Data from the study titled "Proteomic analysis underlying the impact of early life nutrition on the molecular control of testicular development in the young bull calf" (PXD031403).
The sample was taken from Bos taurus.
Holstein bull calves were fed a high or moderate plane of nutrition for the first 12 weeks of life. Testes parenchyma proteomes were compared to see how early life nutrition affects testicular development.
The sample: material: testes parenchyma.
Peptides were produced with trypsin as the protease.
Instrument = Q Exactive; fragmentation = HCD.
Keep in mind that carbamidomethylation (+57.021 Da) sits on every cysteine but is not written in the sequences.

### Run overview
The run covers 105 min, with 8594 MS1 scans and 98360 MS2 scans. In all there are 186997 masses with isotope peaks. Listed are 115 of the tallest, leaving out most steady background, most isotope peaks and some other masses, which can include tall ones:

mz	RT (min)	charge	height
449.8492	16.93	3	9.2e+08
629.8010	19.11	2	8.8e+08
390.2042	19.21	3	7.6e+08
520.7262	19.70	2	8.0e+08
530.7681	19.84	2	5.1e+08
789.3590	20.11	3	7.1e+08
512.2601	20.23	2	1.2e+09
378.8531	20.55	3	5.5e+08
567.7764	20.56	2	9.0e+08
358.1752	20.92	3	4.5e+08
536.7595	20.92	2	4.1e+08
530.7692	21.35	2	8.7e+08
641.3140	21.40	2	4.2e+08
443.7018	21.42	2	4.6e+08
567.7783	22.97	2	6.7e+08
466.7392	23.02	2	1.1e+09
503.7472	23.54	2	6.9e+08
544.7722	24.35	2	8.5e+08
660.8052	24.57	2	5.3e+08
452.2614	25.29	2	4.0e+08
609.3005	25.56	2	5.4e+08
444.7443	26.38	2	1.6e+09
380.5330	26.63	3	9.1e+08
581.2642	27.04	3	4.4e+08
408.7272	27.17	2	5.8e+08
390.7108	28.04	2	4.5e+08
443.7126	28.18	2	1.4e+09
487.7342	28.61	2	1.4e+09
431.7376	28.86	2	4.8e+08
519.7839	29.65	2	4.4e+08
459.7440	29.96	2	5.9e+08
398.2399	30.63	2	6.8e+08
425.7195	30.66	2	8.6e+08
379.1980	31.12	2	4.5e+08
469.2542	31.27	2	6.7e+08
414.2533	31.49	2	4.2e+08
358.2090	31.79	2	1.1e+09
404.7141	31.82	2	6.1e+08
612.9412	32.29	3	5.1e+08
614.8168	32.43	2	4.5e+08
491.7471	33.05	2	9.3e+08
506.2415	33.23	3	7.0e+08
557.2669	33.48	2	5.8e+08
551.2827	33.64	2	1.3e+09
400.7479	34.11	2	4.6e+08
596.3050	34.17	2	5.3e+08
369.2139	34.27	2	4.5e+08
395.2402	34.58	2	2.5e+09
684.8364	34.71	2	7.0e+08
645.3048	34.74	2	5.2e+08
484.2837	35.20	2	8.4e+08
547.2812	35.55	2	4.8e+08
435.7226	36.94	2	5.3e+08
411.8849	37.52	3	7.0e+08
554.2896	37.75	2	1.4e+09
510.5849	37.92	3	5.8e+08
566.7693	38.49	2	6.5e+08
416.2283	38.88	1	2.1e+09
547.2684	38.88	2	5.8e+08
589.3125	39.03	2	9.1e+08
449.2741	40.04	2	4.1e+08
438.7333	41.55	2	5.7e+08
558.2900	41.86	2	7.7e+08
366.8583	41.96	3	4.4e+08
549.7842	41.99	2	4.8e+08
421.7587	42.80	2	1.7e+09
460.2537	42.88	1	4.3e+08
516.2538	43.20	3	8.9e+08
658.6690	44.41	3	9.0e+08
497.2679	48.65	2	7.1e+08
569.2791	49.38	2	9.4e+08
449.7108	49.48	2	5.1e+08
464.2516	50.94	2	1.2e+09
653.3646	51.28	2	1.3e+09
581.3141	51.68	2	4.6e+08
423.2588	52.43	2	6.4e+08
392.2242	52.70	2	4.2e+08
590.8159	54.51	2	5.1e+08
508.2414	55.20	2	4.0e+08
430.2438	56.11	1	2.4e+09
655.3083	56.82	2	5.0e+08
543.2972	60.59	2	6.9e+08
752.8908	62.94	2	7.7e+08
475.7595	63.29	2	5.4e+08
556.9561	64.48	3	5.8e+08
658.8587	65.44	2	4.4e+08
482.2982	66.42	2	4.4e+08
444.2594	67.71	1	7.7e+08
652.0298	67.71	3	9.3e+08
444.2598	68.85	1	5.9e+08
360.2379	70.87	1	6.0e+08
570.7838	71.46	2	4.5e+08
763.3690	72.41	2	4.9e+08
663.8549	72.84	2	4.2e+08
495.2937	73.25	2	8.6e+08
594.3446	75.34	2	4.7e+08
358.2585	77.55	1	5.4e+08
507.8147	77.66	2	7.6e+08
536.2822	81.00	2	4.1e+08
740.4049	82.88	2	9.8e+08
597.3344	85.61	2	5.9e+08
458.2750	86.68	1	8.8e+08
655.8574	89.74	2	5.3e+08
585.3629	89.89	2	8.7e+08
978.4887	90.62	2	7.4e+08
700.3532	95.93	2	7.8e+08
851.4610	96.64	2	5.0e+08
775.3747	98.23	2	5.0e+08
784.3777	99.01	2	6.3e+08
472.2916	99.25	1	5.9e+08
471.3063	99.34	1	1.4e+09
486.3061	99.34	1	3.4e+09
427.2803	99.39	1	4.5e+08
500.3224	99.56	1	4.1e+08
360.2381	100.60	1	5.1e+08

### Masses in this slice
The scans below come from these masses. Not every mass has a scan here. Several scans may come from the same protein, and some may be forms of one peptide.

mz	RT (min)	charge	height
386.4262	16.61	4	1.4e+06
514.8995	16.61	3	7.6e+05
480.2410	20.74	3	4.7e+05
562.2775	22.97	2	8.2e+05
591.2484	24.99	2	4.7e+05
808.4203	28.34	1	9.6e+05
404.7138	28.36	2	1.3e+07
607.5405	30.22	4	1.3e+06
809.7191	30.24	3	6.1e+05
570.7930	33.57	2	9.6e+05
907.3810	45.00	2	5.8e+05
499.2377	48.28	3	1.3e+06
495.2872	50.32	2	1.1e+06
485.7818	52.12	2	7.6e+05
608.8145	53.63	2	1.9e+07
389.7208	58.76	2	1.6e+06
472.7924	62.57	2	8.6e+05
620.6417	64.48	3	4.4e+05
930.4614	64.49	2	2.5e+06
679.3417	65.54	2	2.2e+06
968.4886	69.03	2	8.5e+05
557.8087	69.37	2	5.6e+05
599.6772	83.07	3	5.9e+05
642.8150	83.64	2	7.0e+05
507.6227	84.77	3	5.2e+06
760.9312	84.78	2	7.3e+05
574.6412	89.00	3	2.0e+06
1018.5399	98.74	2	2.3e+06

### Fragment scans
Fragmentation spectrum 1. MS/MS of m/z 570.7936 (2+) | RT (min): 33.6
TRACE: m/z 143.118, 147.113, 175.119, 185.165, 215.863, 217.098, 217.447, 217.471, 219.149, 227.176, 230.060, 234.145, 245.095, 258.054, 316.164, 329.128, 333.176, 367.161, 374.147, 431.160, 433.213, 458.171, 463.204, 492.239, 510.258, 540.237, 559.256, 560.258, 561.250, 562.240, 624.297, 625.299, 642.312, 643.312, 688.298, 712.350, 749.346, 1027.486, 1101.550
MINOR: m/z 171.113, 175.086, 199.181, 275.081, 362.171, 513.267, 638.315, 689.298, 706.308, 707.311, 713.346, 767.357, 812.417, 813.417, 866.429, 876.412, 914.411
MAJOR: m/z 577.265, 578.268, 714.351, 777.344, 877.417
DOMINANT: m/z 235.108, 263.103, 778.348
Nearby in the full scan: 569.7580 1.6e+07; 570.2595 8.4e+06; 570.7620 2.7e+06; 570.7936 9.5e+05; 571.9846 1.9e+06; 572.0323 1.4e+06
Ions assigned:
m/z 147.113: y1 +K
m/z 712.350: y6
m/z 914.411: y8 +SD
m/z 1027.486: y9 +L
m/z 227.176: b2 +IL
m/z 199.181: a2
Hits:
#1 ILSDTYTAEK, 0.45
Source protein: HAUS augmin like complex subunit 4 (HAUS4, E1BKA4), if the peptide is right

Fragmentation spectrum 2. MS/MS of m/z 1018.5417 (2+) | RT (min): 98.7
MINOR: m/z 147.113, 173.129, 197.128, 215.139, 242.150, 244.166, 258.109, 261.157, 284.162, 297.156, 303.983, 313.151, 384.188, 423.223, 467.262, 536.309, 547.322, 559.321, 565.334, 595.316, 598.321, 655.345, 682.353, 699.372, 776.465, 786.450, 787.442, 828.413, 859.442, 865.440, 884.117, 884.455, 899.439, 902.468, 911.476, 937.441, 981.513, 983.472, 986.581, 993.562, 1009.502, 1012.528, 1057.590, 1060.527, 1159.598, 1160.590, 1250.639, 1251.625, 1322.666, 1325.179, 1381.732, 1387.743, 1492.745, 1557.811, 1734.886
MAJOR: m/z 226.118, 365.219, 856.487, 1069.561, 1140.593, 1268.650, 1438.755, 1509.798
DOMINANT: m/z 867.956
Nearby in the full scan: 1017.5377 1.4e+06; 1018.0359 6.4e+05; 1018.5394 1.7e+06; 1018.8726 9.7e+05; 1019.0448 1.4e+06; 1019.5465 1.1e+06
Ions assigned:
m/z 147.113: y1 +K
m/z 423.223: y3 +FE
m/z 536.309: y4 +L
m/z 699.372: y5 +Y
m/z 828.413: y6 +E
m/z 899.439: y7 +A
m/z 1012.528: y8 +L
m/z 1069.561: y9 +G
m/z 1140.593: y10 +A
m/z 1268.650: y11 +Q
m/z 1381.732: y12 +L
m/z 1438.755: y13 +G
m/z 1509.798: y14 +A
m/z 1734.886: y16 +PQ
m/z 867.956: y16(2+)
m/z 911.476: y17(2+) +S
m/z 215.139: b2 +IT
m/z 598.321: b6
m/z 655.345: b7 +G
m/z 682.353: y5-NH3
m/z 1250.639: y11-H2O
m/z 1251.625: y11-NH3
m/z 859.442: y16-NH3(2+)
m/z 902.468: y17-H2O(2+)
m/z 197.128: b2-H2O
m/z 284.162: b3-H2O
m/z 226.118: int PQ
m/z 242.150: int LQ
m/z 261.157: int LF
m/z 297.156: int PQA
m/z 313.151: int SPQ
m/z 384.188: int SPQA
m/z 467.262: int PQAGL
m/z 595.316: int PQAGLQ
Hits:
#1 ITSPQAGLQAGLAEYLFEK, 0.99
Source protein: Ferritin (LOC107132075, A0ABI0NQL6)

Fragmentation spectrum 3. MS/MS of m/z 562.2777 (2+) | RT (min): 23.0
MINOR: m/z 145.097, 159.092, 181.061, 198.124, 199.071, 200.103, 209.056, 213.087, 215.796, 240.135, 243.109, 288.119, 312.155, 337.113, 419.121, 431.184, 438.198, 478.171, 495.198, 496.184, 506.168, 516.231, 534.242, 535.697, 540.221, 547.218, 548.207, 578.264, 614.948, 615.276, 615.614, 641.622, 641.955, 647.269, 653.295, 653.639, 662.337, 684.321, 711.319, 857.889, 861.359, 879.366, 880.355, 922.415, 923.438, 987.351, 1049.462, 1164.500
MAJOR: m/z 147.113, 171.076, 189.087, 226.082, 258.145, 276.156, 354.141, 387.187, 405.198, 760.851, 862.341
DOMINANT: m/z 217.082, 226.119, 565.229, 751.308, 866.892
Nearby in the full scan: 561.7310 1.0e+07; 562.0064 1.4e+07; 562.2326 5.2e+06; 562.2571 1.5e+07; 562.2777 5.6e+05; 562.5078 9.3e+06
Ions assigned: no assignments
Hits: none found
Seems to contain ions of: TDAPQPDVKEDEEEKEEEK (4+), giving y1 147.113, b2 217.082, y2 276.156, b3 288.119, y3 405.198, y4 534.242, y5 662.337, y8 1049.462

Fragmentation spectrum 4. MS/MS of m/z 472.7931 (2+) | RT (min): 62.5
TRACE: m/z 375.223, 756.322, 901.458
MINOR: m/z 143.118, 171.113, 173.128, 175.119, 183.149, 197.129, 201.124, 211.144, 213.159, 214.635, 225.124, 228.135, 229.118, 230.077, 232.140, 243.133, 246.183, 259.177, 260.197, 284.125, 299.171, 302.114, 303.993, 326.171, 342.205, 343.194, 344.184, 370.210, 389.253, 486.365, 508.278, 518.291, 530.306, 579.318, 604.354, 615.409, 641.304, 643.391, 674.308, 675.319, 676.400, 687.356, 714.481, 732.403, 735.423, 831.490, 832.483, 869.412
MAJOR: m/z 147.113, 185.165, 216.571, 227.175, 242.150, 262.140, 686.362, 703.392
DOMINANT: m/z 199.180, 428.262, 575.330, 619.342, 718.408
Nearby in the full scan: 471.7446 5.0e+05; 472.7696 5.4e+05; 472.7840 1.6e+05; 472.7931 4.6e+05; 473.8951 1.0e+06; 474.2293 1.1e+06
Ions assigned:
m/z 175.119: y1 +R
m/z 389.253: y3 +LT
m/z 518.291: y4 +E
m/z 619.342: y5 +T
m/z 718.408: y6 +V
m/z 831.490: y7 +L
m/z 227.175: b2 +LL
m/z 199.180: a2
m/z 326.171: int TEL-H2O
m/z 344.184: int TEL
Hits:
#1 LLVTELTR, 0.99
Source protein: HAUS augmin like complex subunit 4 (HAUS4, E1BKA4)

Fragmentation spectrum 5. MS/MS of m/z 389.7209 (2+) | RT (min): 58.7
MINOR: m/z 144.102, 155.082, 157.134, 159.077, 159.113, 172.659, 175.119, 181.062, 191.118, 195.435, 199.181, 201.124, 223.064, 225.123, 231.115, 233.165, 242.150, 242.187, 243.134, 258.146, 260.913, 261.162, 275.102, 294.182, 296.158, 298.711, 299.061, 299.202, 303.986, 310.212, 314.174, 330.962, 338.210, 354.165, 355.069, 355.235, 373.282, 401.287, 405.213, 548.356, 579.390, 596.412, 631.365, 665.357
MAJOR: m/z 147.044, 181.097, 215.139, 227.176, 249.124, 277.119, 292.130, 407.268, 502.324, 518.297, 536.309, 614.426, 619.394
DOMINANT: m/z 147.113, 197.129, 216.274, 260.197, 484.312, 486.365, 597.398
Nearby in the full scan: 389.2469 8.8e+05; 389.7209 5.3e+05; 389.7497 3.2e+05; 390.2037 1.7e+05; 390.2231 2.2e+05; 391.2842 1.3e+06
Ions assigned: no assignments
Hits: no peptide assigned

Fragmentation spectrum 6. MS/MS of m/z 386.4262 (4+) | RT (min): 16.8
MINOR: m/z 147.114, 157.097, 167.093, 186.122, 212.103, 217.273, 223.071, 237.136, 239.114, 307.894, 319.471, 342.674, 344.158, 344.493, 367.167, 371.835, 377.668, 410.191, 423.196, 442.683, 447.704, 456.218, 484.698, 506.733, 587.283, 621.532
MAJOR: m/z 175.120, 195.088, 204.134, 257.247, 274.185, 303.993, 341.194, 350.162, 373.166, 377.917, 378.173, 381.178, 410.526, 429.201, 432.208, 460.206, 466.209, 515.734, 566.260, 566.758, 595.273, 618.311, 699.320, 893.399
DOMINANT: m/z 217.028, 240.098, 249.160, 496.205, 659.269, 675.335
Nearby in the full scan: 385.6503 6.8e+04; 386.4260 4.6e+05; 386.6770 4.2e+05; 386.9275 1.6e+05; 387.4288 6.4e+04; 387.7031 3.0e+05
Ions assigned:
m/z 147.114: y1 +K
m/z 204.134: y2 +G
m/z 341.194: y3 +H
m/z 456.218: y4 +D
m/z 699.320: y6 +GW
m/z 350.162: y6(2+)
m/z 893.399: y8 +GH
m/z 515.734: y9(2+) +H
m/z 344.158: y9(3+)
m/z 566.260: y10(2+) +T
m/z 410.191: y11(3+) +P
m/z 307.894: y11(4+)
m/z 429.201: y12(3+) +G
m/z 186.122: y2-H2O
m/z 506.733: y9-H2O(2+)
m/z 240.098: b2-H2O
m/z 496.205: b5-NH3
m/z 442.683: b9-NH3(2+)
m/z 344.493: y9(3+) isotope
m/z 410.526: y11(3+) isotope
m/z 566.758: y10(2+) isotope
Hits:
#1 EQGPTHGHGWDHGK, 0.99
Source protein: Kininogen-1 (KNG1, P01044) (or a close relative)

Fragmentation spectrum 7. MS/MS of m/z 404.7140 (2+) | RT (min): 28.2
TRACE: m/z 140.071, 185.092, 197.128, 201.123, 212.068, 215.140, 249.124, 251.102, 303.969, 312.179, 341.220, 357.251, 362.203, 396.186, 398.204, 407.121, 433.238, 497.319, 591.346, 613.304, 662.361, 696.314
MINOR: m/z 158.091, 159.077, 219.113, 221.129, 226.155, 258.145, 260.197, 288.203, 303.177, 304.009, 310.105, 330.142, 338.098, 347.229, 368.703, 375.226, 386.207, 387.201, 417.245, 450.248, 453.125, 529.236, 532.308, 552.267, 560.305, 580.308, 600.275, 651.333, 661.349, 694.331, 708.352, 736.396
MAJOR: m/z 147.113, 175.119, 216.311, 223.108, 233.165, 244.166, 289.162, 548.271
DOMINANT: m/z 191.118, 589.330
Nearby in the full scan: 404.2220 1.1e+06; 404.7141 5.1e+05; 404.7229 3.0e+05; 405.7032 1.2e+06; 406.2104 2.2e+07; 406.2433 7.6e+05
Ions assigned:
m/z 147.113: y1 +K
m/z 362.203: y4 +SGA
m/z 433.238: y5 +A
m/z 548.271: y6 +D
m/z 661.349: y7 +L
m/z 201.123: y2-NH3
m/z 258.145: y3-NH3
m/z 233.165: a2
Hits:
#1 FLDASGAK, 0.85
Probably mixed in: AFGGQSLK (2+), giving b2 219.113, y2 260.197, y3 347.229, y5 532.308, y6 589.330, y7 736.396

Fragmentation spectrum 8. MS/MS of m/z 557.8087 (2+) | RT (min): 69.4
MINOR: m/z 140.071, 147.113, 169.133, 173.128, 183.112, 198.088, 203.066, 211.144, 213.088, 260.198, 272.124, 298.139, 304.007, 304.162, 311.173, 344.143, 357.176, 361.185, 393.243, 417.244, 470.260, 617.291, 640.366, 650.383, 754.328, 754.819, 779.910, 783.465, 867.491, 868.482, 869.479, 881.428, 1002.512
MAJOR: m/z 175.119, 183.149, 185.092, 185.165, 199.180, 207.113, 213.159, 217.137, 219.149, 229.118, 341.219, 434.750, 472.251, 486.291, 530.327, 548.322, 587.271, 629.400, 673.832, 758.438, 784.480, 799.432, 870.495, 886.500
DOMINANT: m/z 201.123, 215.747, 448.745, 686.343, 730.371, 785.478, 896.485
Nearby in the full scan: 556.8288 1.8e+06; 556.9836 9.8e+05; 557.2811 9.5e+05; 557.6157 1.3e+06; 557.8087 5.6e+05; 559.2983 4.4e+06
Ions assigned:
m/z 175.119: y1 +R
m/z 304.162: y2 +E
m/z 417.244: y3 +L
m/z 530.327: y4 +I
m/z 629.400: y5 +V
m/z 758.438: y6 +E
m/z 886.500: y7 +Q
m/z 229.118: b2 +DL
m/z 357.176: b3 +Q
m/z 868.482: y7-H2O
m/z 869.479: y7-NH3
m/z 434.750: y7-H2O(2+)
m/z 201.123: a2
m/z 470.260: int LQEV
Hits:
#1 DLQEVILER, 0.99
Source protein: Cytosolic iron-sulfur assembly component 3 (CIAO3, A4FV58)

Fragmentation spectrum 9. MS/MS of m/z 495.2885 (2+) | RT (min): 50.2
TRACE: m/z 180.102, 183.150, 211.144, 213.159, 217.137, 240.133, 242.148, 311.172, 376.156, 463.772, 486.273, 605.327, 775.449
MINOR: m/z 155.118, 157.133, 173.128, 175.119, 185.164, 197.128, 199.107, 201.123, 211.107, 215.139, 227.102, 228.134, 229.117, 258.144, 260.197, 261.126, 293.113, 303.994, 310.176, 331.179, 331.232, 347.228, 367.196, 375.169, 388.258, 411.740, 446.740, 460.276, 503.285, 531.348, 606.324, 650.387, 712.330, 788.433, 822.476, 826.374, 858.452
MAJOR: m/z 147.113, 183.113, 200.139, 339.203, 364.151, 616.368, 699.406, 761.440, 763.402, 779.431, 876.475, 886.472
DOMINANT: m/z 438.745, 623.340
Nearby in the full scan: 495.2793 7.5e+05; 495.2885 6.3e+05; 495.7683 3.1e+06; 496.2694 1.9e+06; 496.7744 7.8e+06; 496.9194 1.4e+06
Ions assigned:
m/z 147.113: y1 +K
m/z 310.176: y2 +Y
m/z 779.431: y6
m/z 876.475: y7 +P
m/z 438.745: y7(2+)
m/z 211.144: b2 +LP
m/z 183.150: a2
Hits:
#1 LPLQDIYK, 0.40
#2 LPEGAVLYK, 0.20
Probably mixed in: NLM[Oxidation]IDIQK (2+), giving b2 228.134, b3 375.169, y3 388.258, y4 503.285, y5 616.368, y6 763.402

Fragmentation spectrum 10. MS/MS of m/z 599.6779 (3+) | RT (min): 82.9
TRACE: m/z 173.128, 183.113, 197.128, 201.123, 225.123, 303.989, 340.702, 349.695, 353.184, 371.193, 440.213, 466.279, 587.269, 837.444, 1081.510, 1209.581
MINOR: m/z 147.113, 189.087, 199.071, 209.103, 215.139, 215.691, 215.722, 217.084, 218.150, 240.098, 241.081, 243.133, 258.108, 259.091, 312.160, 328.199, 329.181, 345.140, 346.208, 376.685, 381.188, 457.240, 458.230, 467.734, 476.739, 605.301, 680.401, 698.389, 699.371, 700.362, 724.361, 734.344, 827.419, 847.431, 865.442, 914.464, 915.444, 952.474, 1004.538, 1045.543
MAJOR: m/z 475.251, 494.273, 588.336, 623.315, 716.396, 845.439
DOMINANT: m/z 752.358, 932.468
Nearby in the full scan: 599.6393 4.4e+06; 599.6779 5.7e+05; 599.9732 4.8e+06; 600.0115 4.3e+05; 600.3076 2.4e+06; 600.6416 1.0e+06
Ions assigned:
m/z 147.113: y1 +K
m/z 680.401: y6
m/z 340.702: y6(2+)
m/z 243.133: b2 +LE
m/z 1004.538: b9
m/z 225.123: b2-H2O
m/z 215.139: a2
Hits:
#1 LEEAHPTLIIPPLPEK, 0.90
Source protein: Sorting nexin 7 (SNX7, F2Z4F6)
Probably mixed in: HATALEELSEQLEQAK (3+), giving b2 209.103, y2 218.150, y3 346.208, b4 381.188, y4 475.251, b5 494.273, y5 588.336, b6 623.315, y6 716.396, b7 752.358, y7 845.439, b8 865.442, y8 932.468, b9 952.474, y9 1045.543, b10 1081.510

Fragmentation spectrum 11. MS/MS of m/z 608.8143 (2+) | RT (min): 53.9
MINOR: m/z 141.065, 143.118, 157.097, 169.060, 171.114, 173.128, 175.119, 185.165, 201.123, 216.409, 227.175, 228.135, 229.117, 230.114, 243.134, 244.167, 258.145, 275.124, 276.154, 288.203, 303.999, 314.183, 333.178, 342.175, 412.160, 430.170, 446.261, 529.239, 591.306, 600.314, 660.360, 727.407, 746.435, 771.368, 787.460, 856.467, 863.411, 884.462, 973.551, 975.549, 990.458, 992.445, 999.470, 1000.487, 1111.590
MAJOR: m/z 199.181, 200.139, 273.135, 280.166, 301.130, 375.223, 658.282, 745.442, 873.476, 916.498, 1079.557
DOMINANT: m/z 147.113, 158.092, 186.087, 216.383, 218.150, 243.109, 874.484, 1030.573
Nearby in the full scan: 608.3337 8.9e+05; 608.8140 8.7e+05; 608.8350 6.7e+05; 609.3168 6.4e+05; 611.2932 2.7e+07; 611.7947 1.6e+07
Ions assigned:
m/z 147.113: y1 +K
m/z 218.150: y2 +A
m/z 333.178: y3 +D
m/z 446.261: y4 +L
m/z 787.460: y7 +VEI
m/z 916.498: y8 +E
m/z 1079.557: y9 +Y
m/z 301.130: b2 +HY
m/z 430.170: b3 +E
m/z 529.239: b4 +V
m/z 658.282: b5 +E
m/z 771.368: b6 +I
m/z 884.462: b7 +L
m/z 999.470: b8 +D
m/z 200.139: y2-H2O
m/z 201.123: y2-NH3
m/z 412.160: b3-H2O
m/z 273.135: a2
Hits:
#1 HYEVEILDAK, 0.99
Source protein: Very-long-chain enoyl-CoA reductase (TECR, Q3ZCD7)
Probably mixed in: NAGVEGSLIVEK (2+), giving b2 186.087, b3 243.109, y2 276.154, b4 342.175, y3 375.223, y7 745.442, y8 874.484, y9 973.551, y10 1030.573

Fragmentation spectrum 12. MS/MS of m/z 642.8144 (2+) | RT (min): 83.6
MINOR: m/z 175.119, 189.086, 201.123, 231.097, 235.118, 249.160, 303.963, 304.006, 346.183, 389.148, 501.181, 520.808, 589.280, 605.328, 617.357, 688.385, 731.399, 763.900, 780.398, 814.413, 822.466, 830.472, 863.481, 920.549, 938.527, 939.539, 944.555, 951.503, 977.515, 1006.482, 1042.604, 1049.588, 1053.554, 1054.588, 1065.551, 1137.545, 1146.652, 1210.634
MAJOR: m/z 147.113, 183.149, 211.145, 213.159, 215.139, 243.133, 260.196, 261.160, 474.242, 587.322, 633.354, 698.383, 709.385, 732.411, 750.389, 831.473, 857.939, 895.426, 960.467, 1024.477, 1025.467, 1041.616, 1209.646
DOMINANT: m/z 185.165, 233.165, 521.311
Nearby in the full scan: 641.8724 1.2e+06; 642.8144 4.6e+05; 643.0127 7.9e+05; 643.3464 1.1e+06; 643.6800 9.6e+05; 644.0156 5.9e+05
Ions assigned:
m/z 147.113: y1 +K
m/z 260.196: y2 +L
m/z 780.398: y6
m/z 895.426: y7 +D
m/z 1024.477: y8 +E
m/z 1137.545: y9 +L
m/z 261.160: b2 +FL
m/z 960.467: y8-CH4SO
m/z 233.165: a2
Hits:
#1 FLEDEM[Oxidation]MLLK, 0.50
#2 FLEDEMM[Oxidation]LLK, 0.50
Source protein: Ferritin (LOC107132075, A0ABI0NQL6)
Probably mixed in: IPPVSTNLENLYLQGNR (3+), giving y1 175.119, b2 211.145, y3 346.183, y4 474.242, y5 587.322, b7 709.385, y6 750.389, b8 822.466, y8 977.515, b10 1065.551

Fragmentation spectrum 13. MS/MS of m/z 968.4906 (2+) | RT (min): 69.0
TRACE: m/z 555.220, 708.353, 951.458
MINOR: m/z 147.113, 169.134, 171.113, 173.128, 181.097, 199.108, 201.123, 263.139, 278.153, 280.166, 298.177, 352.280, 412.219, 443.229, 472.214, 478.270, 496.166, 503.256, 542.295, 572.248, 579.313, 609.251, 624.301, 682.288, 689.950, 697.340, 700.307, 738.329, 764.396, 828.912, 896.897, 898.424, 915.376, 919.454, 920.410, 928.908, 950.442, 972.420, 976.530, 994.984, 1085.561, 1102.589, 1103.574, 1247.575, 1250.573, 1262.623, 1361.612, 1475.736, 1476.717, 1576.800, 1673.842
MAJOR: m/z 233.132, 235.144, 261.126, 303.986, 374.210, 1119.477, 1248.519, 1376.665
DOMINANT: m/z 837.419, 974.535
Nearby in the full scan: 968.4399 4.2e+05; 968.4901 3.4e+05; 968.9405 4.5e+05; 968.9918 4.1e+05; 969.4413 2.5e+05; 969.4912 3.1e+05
Ions assigned:
m/z 147.113: y1 +K
m/z 278.153: y2 +M
m/z 478.270: y4 +SL
m/z 579.313: y5 +T
m/z 764.396: y7 +GQ
m/z 974.535: y9 +PL
m/z 1102.589: y10 +Q
m/z 1262.623: y11 +C
m/z 1376.665: y12 +N
m/z 1475.736: y13 +V
m/z 1576.800: y14 +T
m/z 1673.842: y15 +P
m/z 837.419: y15(2+)
m/z 263.139: b2 +VY
m/z 261.126: y2-NH3
m/z 374.210: y3-NH3
m/z 1085.561: y10-NH3
m/z 828.912: y15-NH3(2+)
m/z 443.229: b4-H2O
m/z 542.295: b5-H2O
m/z 235.144: a2
m/z 171.113: int LG
m/z 173.128: int TV-CO
m/z 181.097: int PT-H2O
m/z 199.108: int PT
m/z 201.123: int TV
m/z 280.166: int PTV-H2O
m/z 298.177: int PTV
m/z 412.219: int PTVN
m/z 572.248: int PTVNC
m/z 700.307: int PTVNCQ
Hits:
#1 VYPTVNCQPLGQTSLMK, 0.99
Source protein: Kininogen-1 (KNG1, P01044) (or a close relative)

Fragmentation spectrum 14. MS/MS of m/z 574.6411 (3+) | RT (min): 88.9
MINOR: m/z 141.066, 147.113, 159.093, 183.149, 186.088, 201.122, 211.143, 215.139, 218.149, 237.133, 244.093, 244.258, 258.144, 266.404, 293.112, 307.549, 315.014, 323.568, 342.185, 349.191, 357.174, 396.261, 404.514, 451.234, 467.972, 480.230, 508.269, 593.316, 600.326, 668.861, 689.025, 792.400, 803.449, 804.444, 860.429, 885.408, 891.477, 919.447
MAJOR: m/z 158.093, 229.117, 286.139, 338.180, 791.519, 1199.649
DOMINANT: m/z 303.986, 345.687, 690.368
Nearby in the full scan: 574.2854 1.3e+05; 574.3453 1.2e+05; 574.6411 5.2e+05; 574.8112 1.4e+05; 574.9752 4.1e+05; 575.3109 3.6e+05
Ions assigned:
m/z 147.113: y1 +K
m/z 218.149: y2 +A
m/z 349.191: y3 +M
m/z 480.230: y4 +M
m/z 593.316: y5 +L
m/z 690.368: y6 +P
m/z 345.687: y6(2+)
m/z 803.449: y7 +L
m/z 1199.649: y11
m/z 600.326: y11(2+)
m/z 668.861: y12(2+) +H
m/z 804.444: y15(2+) +ATV
m/z 186.088: b2 +NA
m/z 919.447: b9
m/z 201.122: y2-NH3
m/z 451.234: b9-H2O(2+)
m/z 508.269: b10-NH3(2+)
m/z 158.093: a2
m/z 183.149: int LP-CO
m/z 211.143: int LP
m/z 237.133: int VH
m/z 338.180: int TVH
m/z 342.185: int PLM
Hits:
#1 NATVHPGLELPLMMAK, 0.99
Source protein: Phosphoribosyl pyrophosphate synthase-associated protein 1 (PRPSAP1, Q08DW2)

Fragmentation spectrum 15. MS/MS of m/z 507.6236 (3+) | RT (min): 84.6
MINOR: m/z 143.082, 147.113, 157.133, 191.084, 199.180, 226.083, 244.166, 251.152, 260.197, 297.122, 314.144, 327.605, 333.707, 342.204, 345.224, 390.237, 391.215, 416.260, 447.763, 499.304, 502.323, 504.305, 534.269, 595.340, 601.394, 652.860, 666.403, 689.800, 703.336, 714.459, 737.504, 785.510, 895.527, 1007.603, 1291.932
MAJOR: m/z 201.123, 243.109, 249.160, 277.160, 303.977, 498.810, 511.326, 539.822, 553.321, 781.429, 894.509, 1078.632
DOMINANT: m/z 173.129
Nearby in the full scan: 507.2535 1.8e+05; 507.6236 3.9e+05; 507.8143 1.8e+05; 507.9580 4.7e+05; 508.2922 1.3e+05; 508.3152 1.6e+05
Ions assigned:
m/z 345.224: y3 +LGR
m/z 416.260: y4 +A
m/z 553.321: y5 +H
m/z 277.160: y5(2+)
m/z 666.403: y6 +L
m/z 333.707: y6(2+)
m/z 781.429: y7 +D
m/z 391.215: y7(2+)
m/z 894.509: y8 +L
m/z 447.763: y8(2+)
m/z 1007.603: y9 +L
m/z 504.305: y9(2+)
m/z 1078.632: y10 +A
m/z 539.822: y10(2+)
m/z 201.123: b2 +SL
m/z 595.340: y11-NH3(2+)
m/z 173.129: a2
m/z 243.109: int NQ
m/z 251.152: int LH
m/z 314.144: int NQA
m/z 342.204: int LLD
Hits:
#1 SLNQALLDLHALGR, 0.99
Source protein: Ferritin (LOC107132075, A0ABI0NQL6)

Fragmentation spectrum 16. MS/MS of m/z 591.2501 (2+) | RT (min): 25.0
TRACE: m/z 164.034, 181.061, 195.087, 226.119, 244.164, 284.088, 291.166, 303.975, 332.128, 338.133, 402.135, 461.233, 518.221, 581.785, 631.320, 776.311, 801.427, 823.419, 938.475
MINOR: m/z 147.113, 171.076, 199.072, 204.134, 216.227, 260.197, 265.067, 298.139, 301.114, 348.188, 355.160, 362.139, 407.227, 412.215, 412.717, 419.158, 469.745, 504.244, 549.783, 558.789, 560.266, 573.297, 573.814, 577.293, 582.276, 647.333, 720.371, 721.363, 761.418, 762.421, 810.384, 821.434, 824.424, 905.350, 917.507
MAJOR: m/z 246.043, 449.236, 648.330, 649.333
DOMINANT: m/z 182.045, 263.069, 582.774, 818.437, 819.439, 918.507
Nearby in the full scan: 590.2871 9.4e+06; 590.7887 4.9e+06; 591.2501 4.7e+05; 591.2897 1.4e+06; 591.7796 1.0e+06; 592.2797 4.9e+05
Ions assigned:
m/z 147.113: y1 +K
m/z 348.188: y3 +SN
m/z 720.371: y6 +PFQ
m/z 518.221: y9-NH3(2+)
m/z 284.088: b3-H2O
Hits:
#1 EGDCPFQSNK, 0.90
Source protein: Kininogen-1 (KNG1, P01044) (or a close relative)
Probably mixed in: DM[Oxidation]VGIAQTGSGK (2+), giving y2 204.134, b2 263.069, y3 291.166, b3 362.139, b4 419.158, y5 449.236, y6 577.293, y7 648.330, y8 761.418, y9 818.437, y10 917.507

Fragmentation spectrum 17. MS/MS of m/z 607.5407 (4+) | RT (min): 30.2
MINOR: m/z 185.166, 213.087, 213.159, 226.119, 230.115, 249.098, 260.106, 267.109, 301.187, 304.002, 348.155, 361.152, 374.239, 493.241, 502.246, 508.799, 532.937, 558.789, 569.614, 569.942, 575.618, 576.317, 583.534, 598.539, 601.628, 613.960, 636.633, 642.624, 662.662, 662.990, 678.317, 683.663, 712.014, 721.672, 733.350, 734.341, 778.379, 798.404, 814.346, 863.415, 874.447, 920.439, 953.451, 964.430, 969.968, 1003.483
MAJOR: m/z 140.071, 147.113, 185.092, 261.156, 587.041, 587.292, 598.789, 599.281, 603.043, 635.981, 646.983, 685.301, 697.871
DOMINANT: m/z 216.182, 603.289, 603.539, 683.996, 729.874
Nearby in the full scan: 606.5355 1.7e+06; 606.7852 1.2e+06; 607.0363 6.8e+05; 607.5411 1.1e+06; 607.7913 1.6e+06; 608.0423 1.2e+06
Ions assigned:
m/z 147.113: y1 +K
m/z 261.156: y2 +N
m/z 374.239: y3 +L
m/z 778.379: y6 +M[Oxidation]EQ
m/z 603.289: y10(2+)
m/z 729.874: y12(2+) +PR
m/z 798.404: y13(2+) +H
m/z 575.618: y14(3+) +E
m/z 920.439: y15(2+) +D
m/z 613.960: y15(3+)
m/z 969.968: y16(2+) +V
m/z 646.983: y16(3+)
m/z 733.350: y18(3+) +MQ
m/z 230.115: b2 +QT
m/z 361.152: b3 +M
m/z 642.624: b16(3+)
m/z 685.301: b17(3+) +Q
m/z 697.871: y12-CH4SO(2+)
m/z 213.087: b2-NH3
m/z 814.346: b7-H2O
m/z 603.043: precursor-H2O(4+)
Hits:
#1 QTMQVDEHPRPQTTM[Oxidation]EQLNK, 0.99
Source protein: 3-ketoacyl-CoA thiolase, mitochondrial (ACAA2, Q3T0R7)

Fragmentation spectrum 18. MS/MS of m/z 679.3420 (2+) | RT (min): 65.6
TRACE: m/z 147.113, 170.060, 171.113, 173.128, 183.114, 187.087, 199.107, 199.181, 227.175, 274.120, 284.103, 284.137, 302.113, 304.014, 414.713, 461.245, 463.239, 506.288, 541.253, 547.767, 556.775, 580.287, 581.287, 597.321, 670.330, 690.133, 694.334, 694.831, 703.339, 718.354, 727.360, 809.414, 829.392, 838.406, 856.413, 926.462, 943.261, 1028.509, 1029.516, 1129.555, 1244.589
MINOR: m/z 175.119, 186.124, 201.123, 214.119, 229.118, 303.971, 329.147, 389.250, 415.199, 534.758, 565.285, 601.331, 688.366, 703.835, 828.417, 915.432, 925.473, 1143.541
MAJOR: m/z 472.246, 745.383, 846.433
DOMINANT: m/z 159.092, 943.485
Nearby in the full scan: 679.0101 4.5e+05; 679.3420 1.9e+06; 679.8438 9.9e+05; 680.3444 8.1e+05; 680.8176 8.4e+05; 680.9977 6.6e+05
Ions assigned:
m/z 175.119: y1 +R
m/z 389.250: y3 +TI
m/z 601.331: y5 +PD
m/z 688.366: y6 +S
m/z 745.383: y7 +G
m/z 846.433: y8 +T
m/z 943.485: y9 +P
m/z 472.246: y9(2+)
m/z 1129.555: y10 +W
m/z 565.285: y10(2+)
m/z 1244.589: y11 +D
m/z 229.118: b2 +ID
m/z 415.199: b3 +W
m/z 828.417: y8-H2O
m/z 414.713: y8-H2O(2+)
m/z 925.473: y9-H2O
m/z 926.462: y9-NH3
m/z 463.239: y9-H2O(2+)
m/z 556.775: y10-NH3(2+)
m/z 201.123: a2
m/z 171.113: int PT-CO
m/z 199.107: int PT
m/z 274.120: int DW-CO
m/z 284.137: int WP
m/z 302.113: int DW
m/z 159.092: Imm-W
Hits:
#1 IDWPTGSPDTIR, 0.99
Source protein: Synaptobrevin homolog YKT6 (YKT6, Q3T000)
Probably mixed in: NVDLSTFYQNR (2+), giving b2 214.119, b3 329.147, y4 580.287, y7 915.432, y8 1028.509, y9 1143.541

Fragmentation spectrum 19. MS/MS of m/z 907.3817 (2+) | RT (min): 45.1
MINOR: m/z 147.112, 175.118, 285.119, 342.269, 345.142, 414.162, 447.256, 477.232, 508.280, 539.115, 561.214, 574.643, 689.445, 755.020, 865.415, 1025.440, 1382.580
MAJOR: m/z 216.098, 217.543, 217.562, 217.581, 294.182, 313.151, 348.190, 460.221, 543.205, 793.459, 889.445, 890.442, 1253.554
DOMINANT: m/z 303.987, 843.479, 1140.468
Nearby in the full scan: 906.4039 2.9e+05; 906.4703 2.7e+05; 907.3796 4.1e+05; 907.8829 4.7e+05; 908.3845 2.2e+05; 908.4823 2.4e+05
Ions assigned:
m/z 147.112: y1 +K
m/z 294.182: y2 +F
m/z 508.280: y4 +DV
m/z 865.415: y7 +NDQ
m/z 1025.440: y8 +C
m/z 1140.468: y9 +D
m/z 1253.554: y10 +I
m/z 1382.580: y11 +E
m/z 561.214: b5
m/z 414.162: b4-H2O
m/z 543.205: b5-H2O
m/z 345.142: int SQE
Hits:
#1 ESSQEIDCNDQDVFK, 0.99
Source protein: Kininogen-1 (KNG1, P01044) (or a close relative)

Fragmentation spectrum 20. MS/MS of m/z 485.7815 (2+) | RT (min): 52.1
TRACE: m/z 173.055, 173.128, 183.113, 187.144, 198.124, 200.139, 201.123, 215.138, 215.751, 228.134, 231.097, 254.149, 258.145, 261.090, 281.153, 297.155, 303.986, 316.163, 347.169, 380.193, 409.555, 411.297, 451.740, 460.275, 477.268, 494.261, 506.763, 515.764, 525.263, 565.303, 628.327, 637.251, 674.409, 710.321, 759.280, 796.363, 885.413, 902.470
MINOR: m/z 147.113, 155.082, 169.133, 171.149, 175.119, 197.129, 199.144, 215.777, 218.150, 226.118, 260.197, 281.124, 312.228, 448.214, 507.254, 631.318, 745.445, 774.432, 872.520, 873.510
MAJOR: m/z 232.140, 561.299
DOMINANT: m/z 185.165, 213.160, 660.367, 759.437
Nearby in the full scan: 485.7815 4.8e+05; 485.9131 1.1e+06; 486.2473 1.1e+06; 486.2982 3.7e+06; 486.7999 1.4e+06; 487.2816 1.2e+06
Ions assigned:
m/z 147.113: y1 +K
m/z 260.197: y2 +I
m/z 460.275: y4 +AE
m/z 674.409: y6 +TI
m/z 745.445: y7 +A
m/z 873.510: y8 +Q
m/z 226.118: b2 +PQ
m/z 297.155: b3 +A
m/z 380.193: b4-H2O
m/z 494.261: b5-NH3
m/z 565.303: b6-NH3
m/z 198.124: a2
m/z 477.268: precursor-NH3(2+)
Hits:
#1 PQATIAEIK, 0.80
Source protein: Very-long-chain enoyl-CoA reductase (TECR, Q3ZCD7), if the peptide is right

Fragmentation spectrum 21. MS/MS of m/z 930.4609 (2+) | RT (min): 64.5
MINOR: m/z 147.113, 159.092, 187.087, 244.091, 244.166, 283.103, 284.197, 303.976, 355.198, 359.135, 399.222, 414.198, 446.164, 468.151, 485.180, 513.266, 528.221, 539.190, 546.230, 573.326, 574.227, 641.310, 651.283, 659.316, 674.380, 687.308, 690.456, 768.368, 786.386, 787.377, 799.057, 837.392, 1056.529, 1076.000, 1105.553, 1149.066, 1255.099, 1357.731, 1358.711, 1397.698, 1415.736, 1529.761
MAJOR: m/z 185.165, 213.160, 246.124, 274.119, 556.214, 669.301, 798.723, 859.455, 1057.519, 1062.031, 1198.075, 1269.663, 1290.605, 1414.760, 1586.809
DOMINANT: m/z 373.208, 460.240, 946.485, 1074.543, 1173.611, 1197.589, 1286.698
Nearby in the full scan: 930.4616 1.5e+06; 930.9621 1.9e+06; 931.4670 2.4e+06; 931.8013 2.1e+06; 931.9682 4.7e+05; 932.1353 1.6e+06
Ions assigned:
m/z 147.113: y1 +K
m/z 373.208: y3 +PE
m/z 460.240: y4 +S
m/z 573.326: y5 +L
m/z 674.380: y6 +T
m/z 859.455: y8 +GQ
m/z 946.485: y9 +S
m/z 1074.543: y10 +Q
m/z 1173.611: y11 +V
m/z 1286.698: y12 +L
m/z 1357.731: y13 +A
m/z 1414.760: y14 +G
m/z 1529.761: y15 +D
m/z 1586.809: y16 +G
m/z 274.119: b2 +SW
m/z 446.164: b4 +GD
m/z 574.227: b6 +GA
m/z 687.308: b7 +L
m/z 786.386: b8 +V
m/z 355.198: y3-H2O
m/z 1056.529: y10-H2O
m/z 1057.519: y10-NH3
m/z 1269.663: y12-NH3
m/z 485.180: b5-H2O
m/z 556.214: b6-H2O
m/z 669.301: b7-H2O
m/z 768.368: b8-H2O
m/z 246.124: a2
m/z 546.230: a6
m/z 659.316: a7
m/z 185.165: int LV-CO
m/z 213.160: int LV
m/z 244.091: int DGA
m/z 284.197: int ALV
m/z 359.135: int WGD
m/z 399.222: int TLSP
m/z 159.092: Imm-W
Hits:
#1 SWGDGALVQSGQTLSPEK, 0.99
Source protein: Ferritin (LOC107132075, A0ABI0NQL6)

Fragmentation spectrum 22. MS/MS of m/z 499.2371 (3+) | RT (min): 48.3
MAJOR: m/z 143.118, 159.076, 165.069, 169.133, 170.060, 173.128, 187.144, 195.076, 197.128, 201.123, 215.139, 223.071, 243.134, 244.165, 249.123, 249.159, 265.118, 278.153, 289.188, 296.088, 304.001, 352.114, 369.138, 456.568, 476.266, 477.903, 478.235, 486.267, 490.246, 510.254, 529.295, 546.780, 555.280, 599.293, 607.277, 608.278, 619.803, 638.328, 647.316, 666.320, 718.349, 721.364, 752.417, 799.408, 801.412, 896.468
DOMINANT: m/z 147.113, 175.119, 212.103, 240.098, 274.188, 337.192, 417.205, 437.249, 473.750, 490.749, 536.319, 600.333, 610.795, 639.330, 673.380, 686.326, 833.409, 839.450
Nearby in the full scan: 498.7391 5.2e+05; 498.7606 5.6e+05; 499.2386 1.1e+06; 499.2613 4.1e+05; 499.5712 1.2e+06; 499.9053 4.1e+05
Ions assigned:
m/z 175.119: y1 +R
m/z 274.188: y2 +V
m/z 437.249: y3 +Y
m/z 536.319: y4 +V
m/z 673.380: y5 +H
m/z 337.192: y5(2+)
m/z 833.409: y6 +C
m/z 417.205: y6(2+)
m/z 473.750: y7(2+) +L
m/z 555.280: y8(2+) +Y
m/z 619.803: y9(2+) +E
m/z 610.795: y9-H2O(2+)
m/z 240.098: b2-H2O
m/z 369.138: b3-H2O
Hits:
#1 EQEYLCHVYVR, 0.99
Source protein: Synaptobrevin homolog YKT6 (YKT6, Q3T000)

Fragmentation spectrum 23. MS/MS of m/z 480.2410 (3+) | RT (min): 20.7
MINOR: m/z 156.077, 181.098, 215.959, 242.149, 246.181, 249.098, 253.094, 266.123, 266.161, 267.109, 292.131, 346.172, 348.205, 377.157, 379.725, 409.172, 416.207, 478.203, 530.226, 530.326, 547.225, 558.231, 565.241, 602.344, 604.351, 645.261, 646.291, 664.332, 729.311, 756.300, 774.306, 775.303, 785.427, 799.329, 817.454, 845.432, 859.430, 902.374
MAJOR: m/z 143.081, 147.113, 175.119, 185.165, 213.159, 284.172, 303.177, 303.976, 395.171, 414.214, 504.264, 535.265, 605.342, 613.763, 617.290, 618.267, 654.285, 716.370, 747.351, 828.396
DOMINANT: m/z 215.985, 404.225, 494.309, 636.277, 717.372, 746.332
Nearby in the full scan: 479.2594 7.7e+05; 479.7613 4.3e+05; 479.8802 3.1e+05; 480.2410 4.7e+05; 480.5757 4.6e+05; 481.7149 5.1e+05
Ions assigned:
m/z 147.113: y1 +K
m/z 284.172: y2 +H
m/z 494.309: y4 +PL
m/z 785.427: y6 +YQ
m/z 267.109: b2 +EH
m/z 395.171: b3 +Q
m/z 292.131: b5(2+) +TS
m/z 654.285: b6 +A
m/z 266.161: y2-H2O
m/z 605.342: y5-NH3
m/z 303.177: y5-NH3(2+)
m/z 249.098: b2-H2O
m/z 377.157: b3-H2O
m/z 478.203: b4-H2O
m/z 565.241: b5-H2O
m/z 636.277: b6-H2O
m/z 348.205: int PLH
Hits:
#1 EHQTSAYQPLHK, 0.99
Source protein: Abscission/NoCut checkpoint regulator (ZFYVE19, A0A3Q1M5L8)
Probably mixed in: AADHYSEQMTQR (3+), giving b2 143.081, y1 175.119, y3 404.225, y4 535.265, b5 558.231, b6 645.261, b7 774.306

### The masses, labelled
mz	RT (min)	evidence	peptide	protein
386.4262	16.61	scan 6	EQGPTHGHGWDHGK	KNG1 (or a close relative)
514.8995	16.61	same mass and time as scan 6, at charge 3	EQGPTHGHGWDHGK	KNG1 (or a close relative)
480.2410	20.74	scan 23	EHQTSAYQPLHK	ZFYVE19
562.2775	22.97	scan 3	no label	-
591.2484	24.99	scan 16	EGDCPFQSNK	KNG1 (or a close relative)
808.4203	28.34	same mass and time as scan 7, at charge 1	FLDASGAK	-
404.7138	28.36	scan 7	FLDASGAK	-
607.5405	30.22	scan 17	QTMQVDEHPRPQTTM[Oxidation]EQLNK	ACAA2
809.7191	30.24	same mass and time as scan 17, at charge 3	QTMQVDEHPRPQTTM[Oxidation]EQLNK	ACAA2
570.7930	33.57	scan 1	ILSDTYTAEK (only a guess)	HAUS4, if the peptide is right
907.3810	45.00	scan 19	ESSQEIDCNDQDVFK	KNG1 (or a close relative)
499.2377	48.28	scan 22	EQEYLCHVYVR	YKT6
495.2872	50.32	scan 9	LPLQDIYK (only a guess)	-
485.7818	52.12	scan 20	PQATIAEIK (uncertain)	TECR, if the peptide is right
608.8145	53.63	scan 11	HYEVEILDAK	TECR
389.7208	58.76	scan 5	no label	-
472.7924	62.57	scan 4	LLVTELTR	HAUS4
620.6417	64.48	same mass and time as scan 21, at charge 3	SWGDGALVQSGQTLSPEK	Ferritin (A0ABI0NQL6)
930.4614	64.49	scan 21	SWGDGALVQSGQTLSPEK	Ferritin (A0ABI0NQL6)
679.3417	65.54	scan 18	IDWPTGSPDTIR	YKT6
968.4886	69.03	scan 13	VYPTVNCQPLGQTSLMK	KNG1 (or a close relative)
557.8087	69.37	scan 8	DLQEVILER	CIAO3
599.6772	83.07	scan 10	LEEAHPTLIIPPLPEK	SNX7
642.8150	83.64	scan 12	FLEDEM[Oxidation]MLLK (site uncertain)	Ferritin (A0ABI0NQL6)
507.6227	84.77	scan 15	SLNQALLDLHALGR	Ferritin (A0ABI0NQL6)
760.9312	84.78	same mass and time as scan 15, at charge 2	SLNQALLDLHALGR	Ferritin (A0ABI0NQL6)
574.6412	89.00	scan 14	NATVHPGLELPLMMAK	PRPSAP1
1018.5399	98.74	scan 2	ITSPQAGLQAGLAEYLFEK	Ferritin (A0ABI0NQL6)

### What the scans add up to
- Scans 2, 12, 15 and 21: 4 peptides of Ferritin (LOC107132075, A0ABI0NQL6). These scans cover residues 129-146, 163-176, 191-200 and 212-230 of its 236 residues.
- Scans 6, 13, 16 and 19: 4 peptides of Kininogen-1 (KNG1, P01044). These scans cover residues 20-34, 79-88, 363-379 and 421-434 of its 621 residues. Each could also come from a close relative.
- Scans 18 and 22: 2 peptides of Synaptobrevin homolog YKT6 (YKT6, Q3T000). These scans cover residues 61-71 and 108-119 of its 198 residues.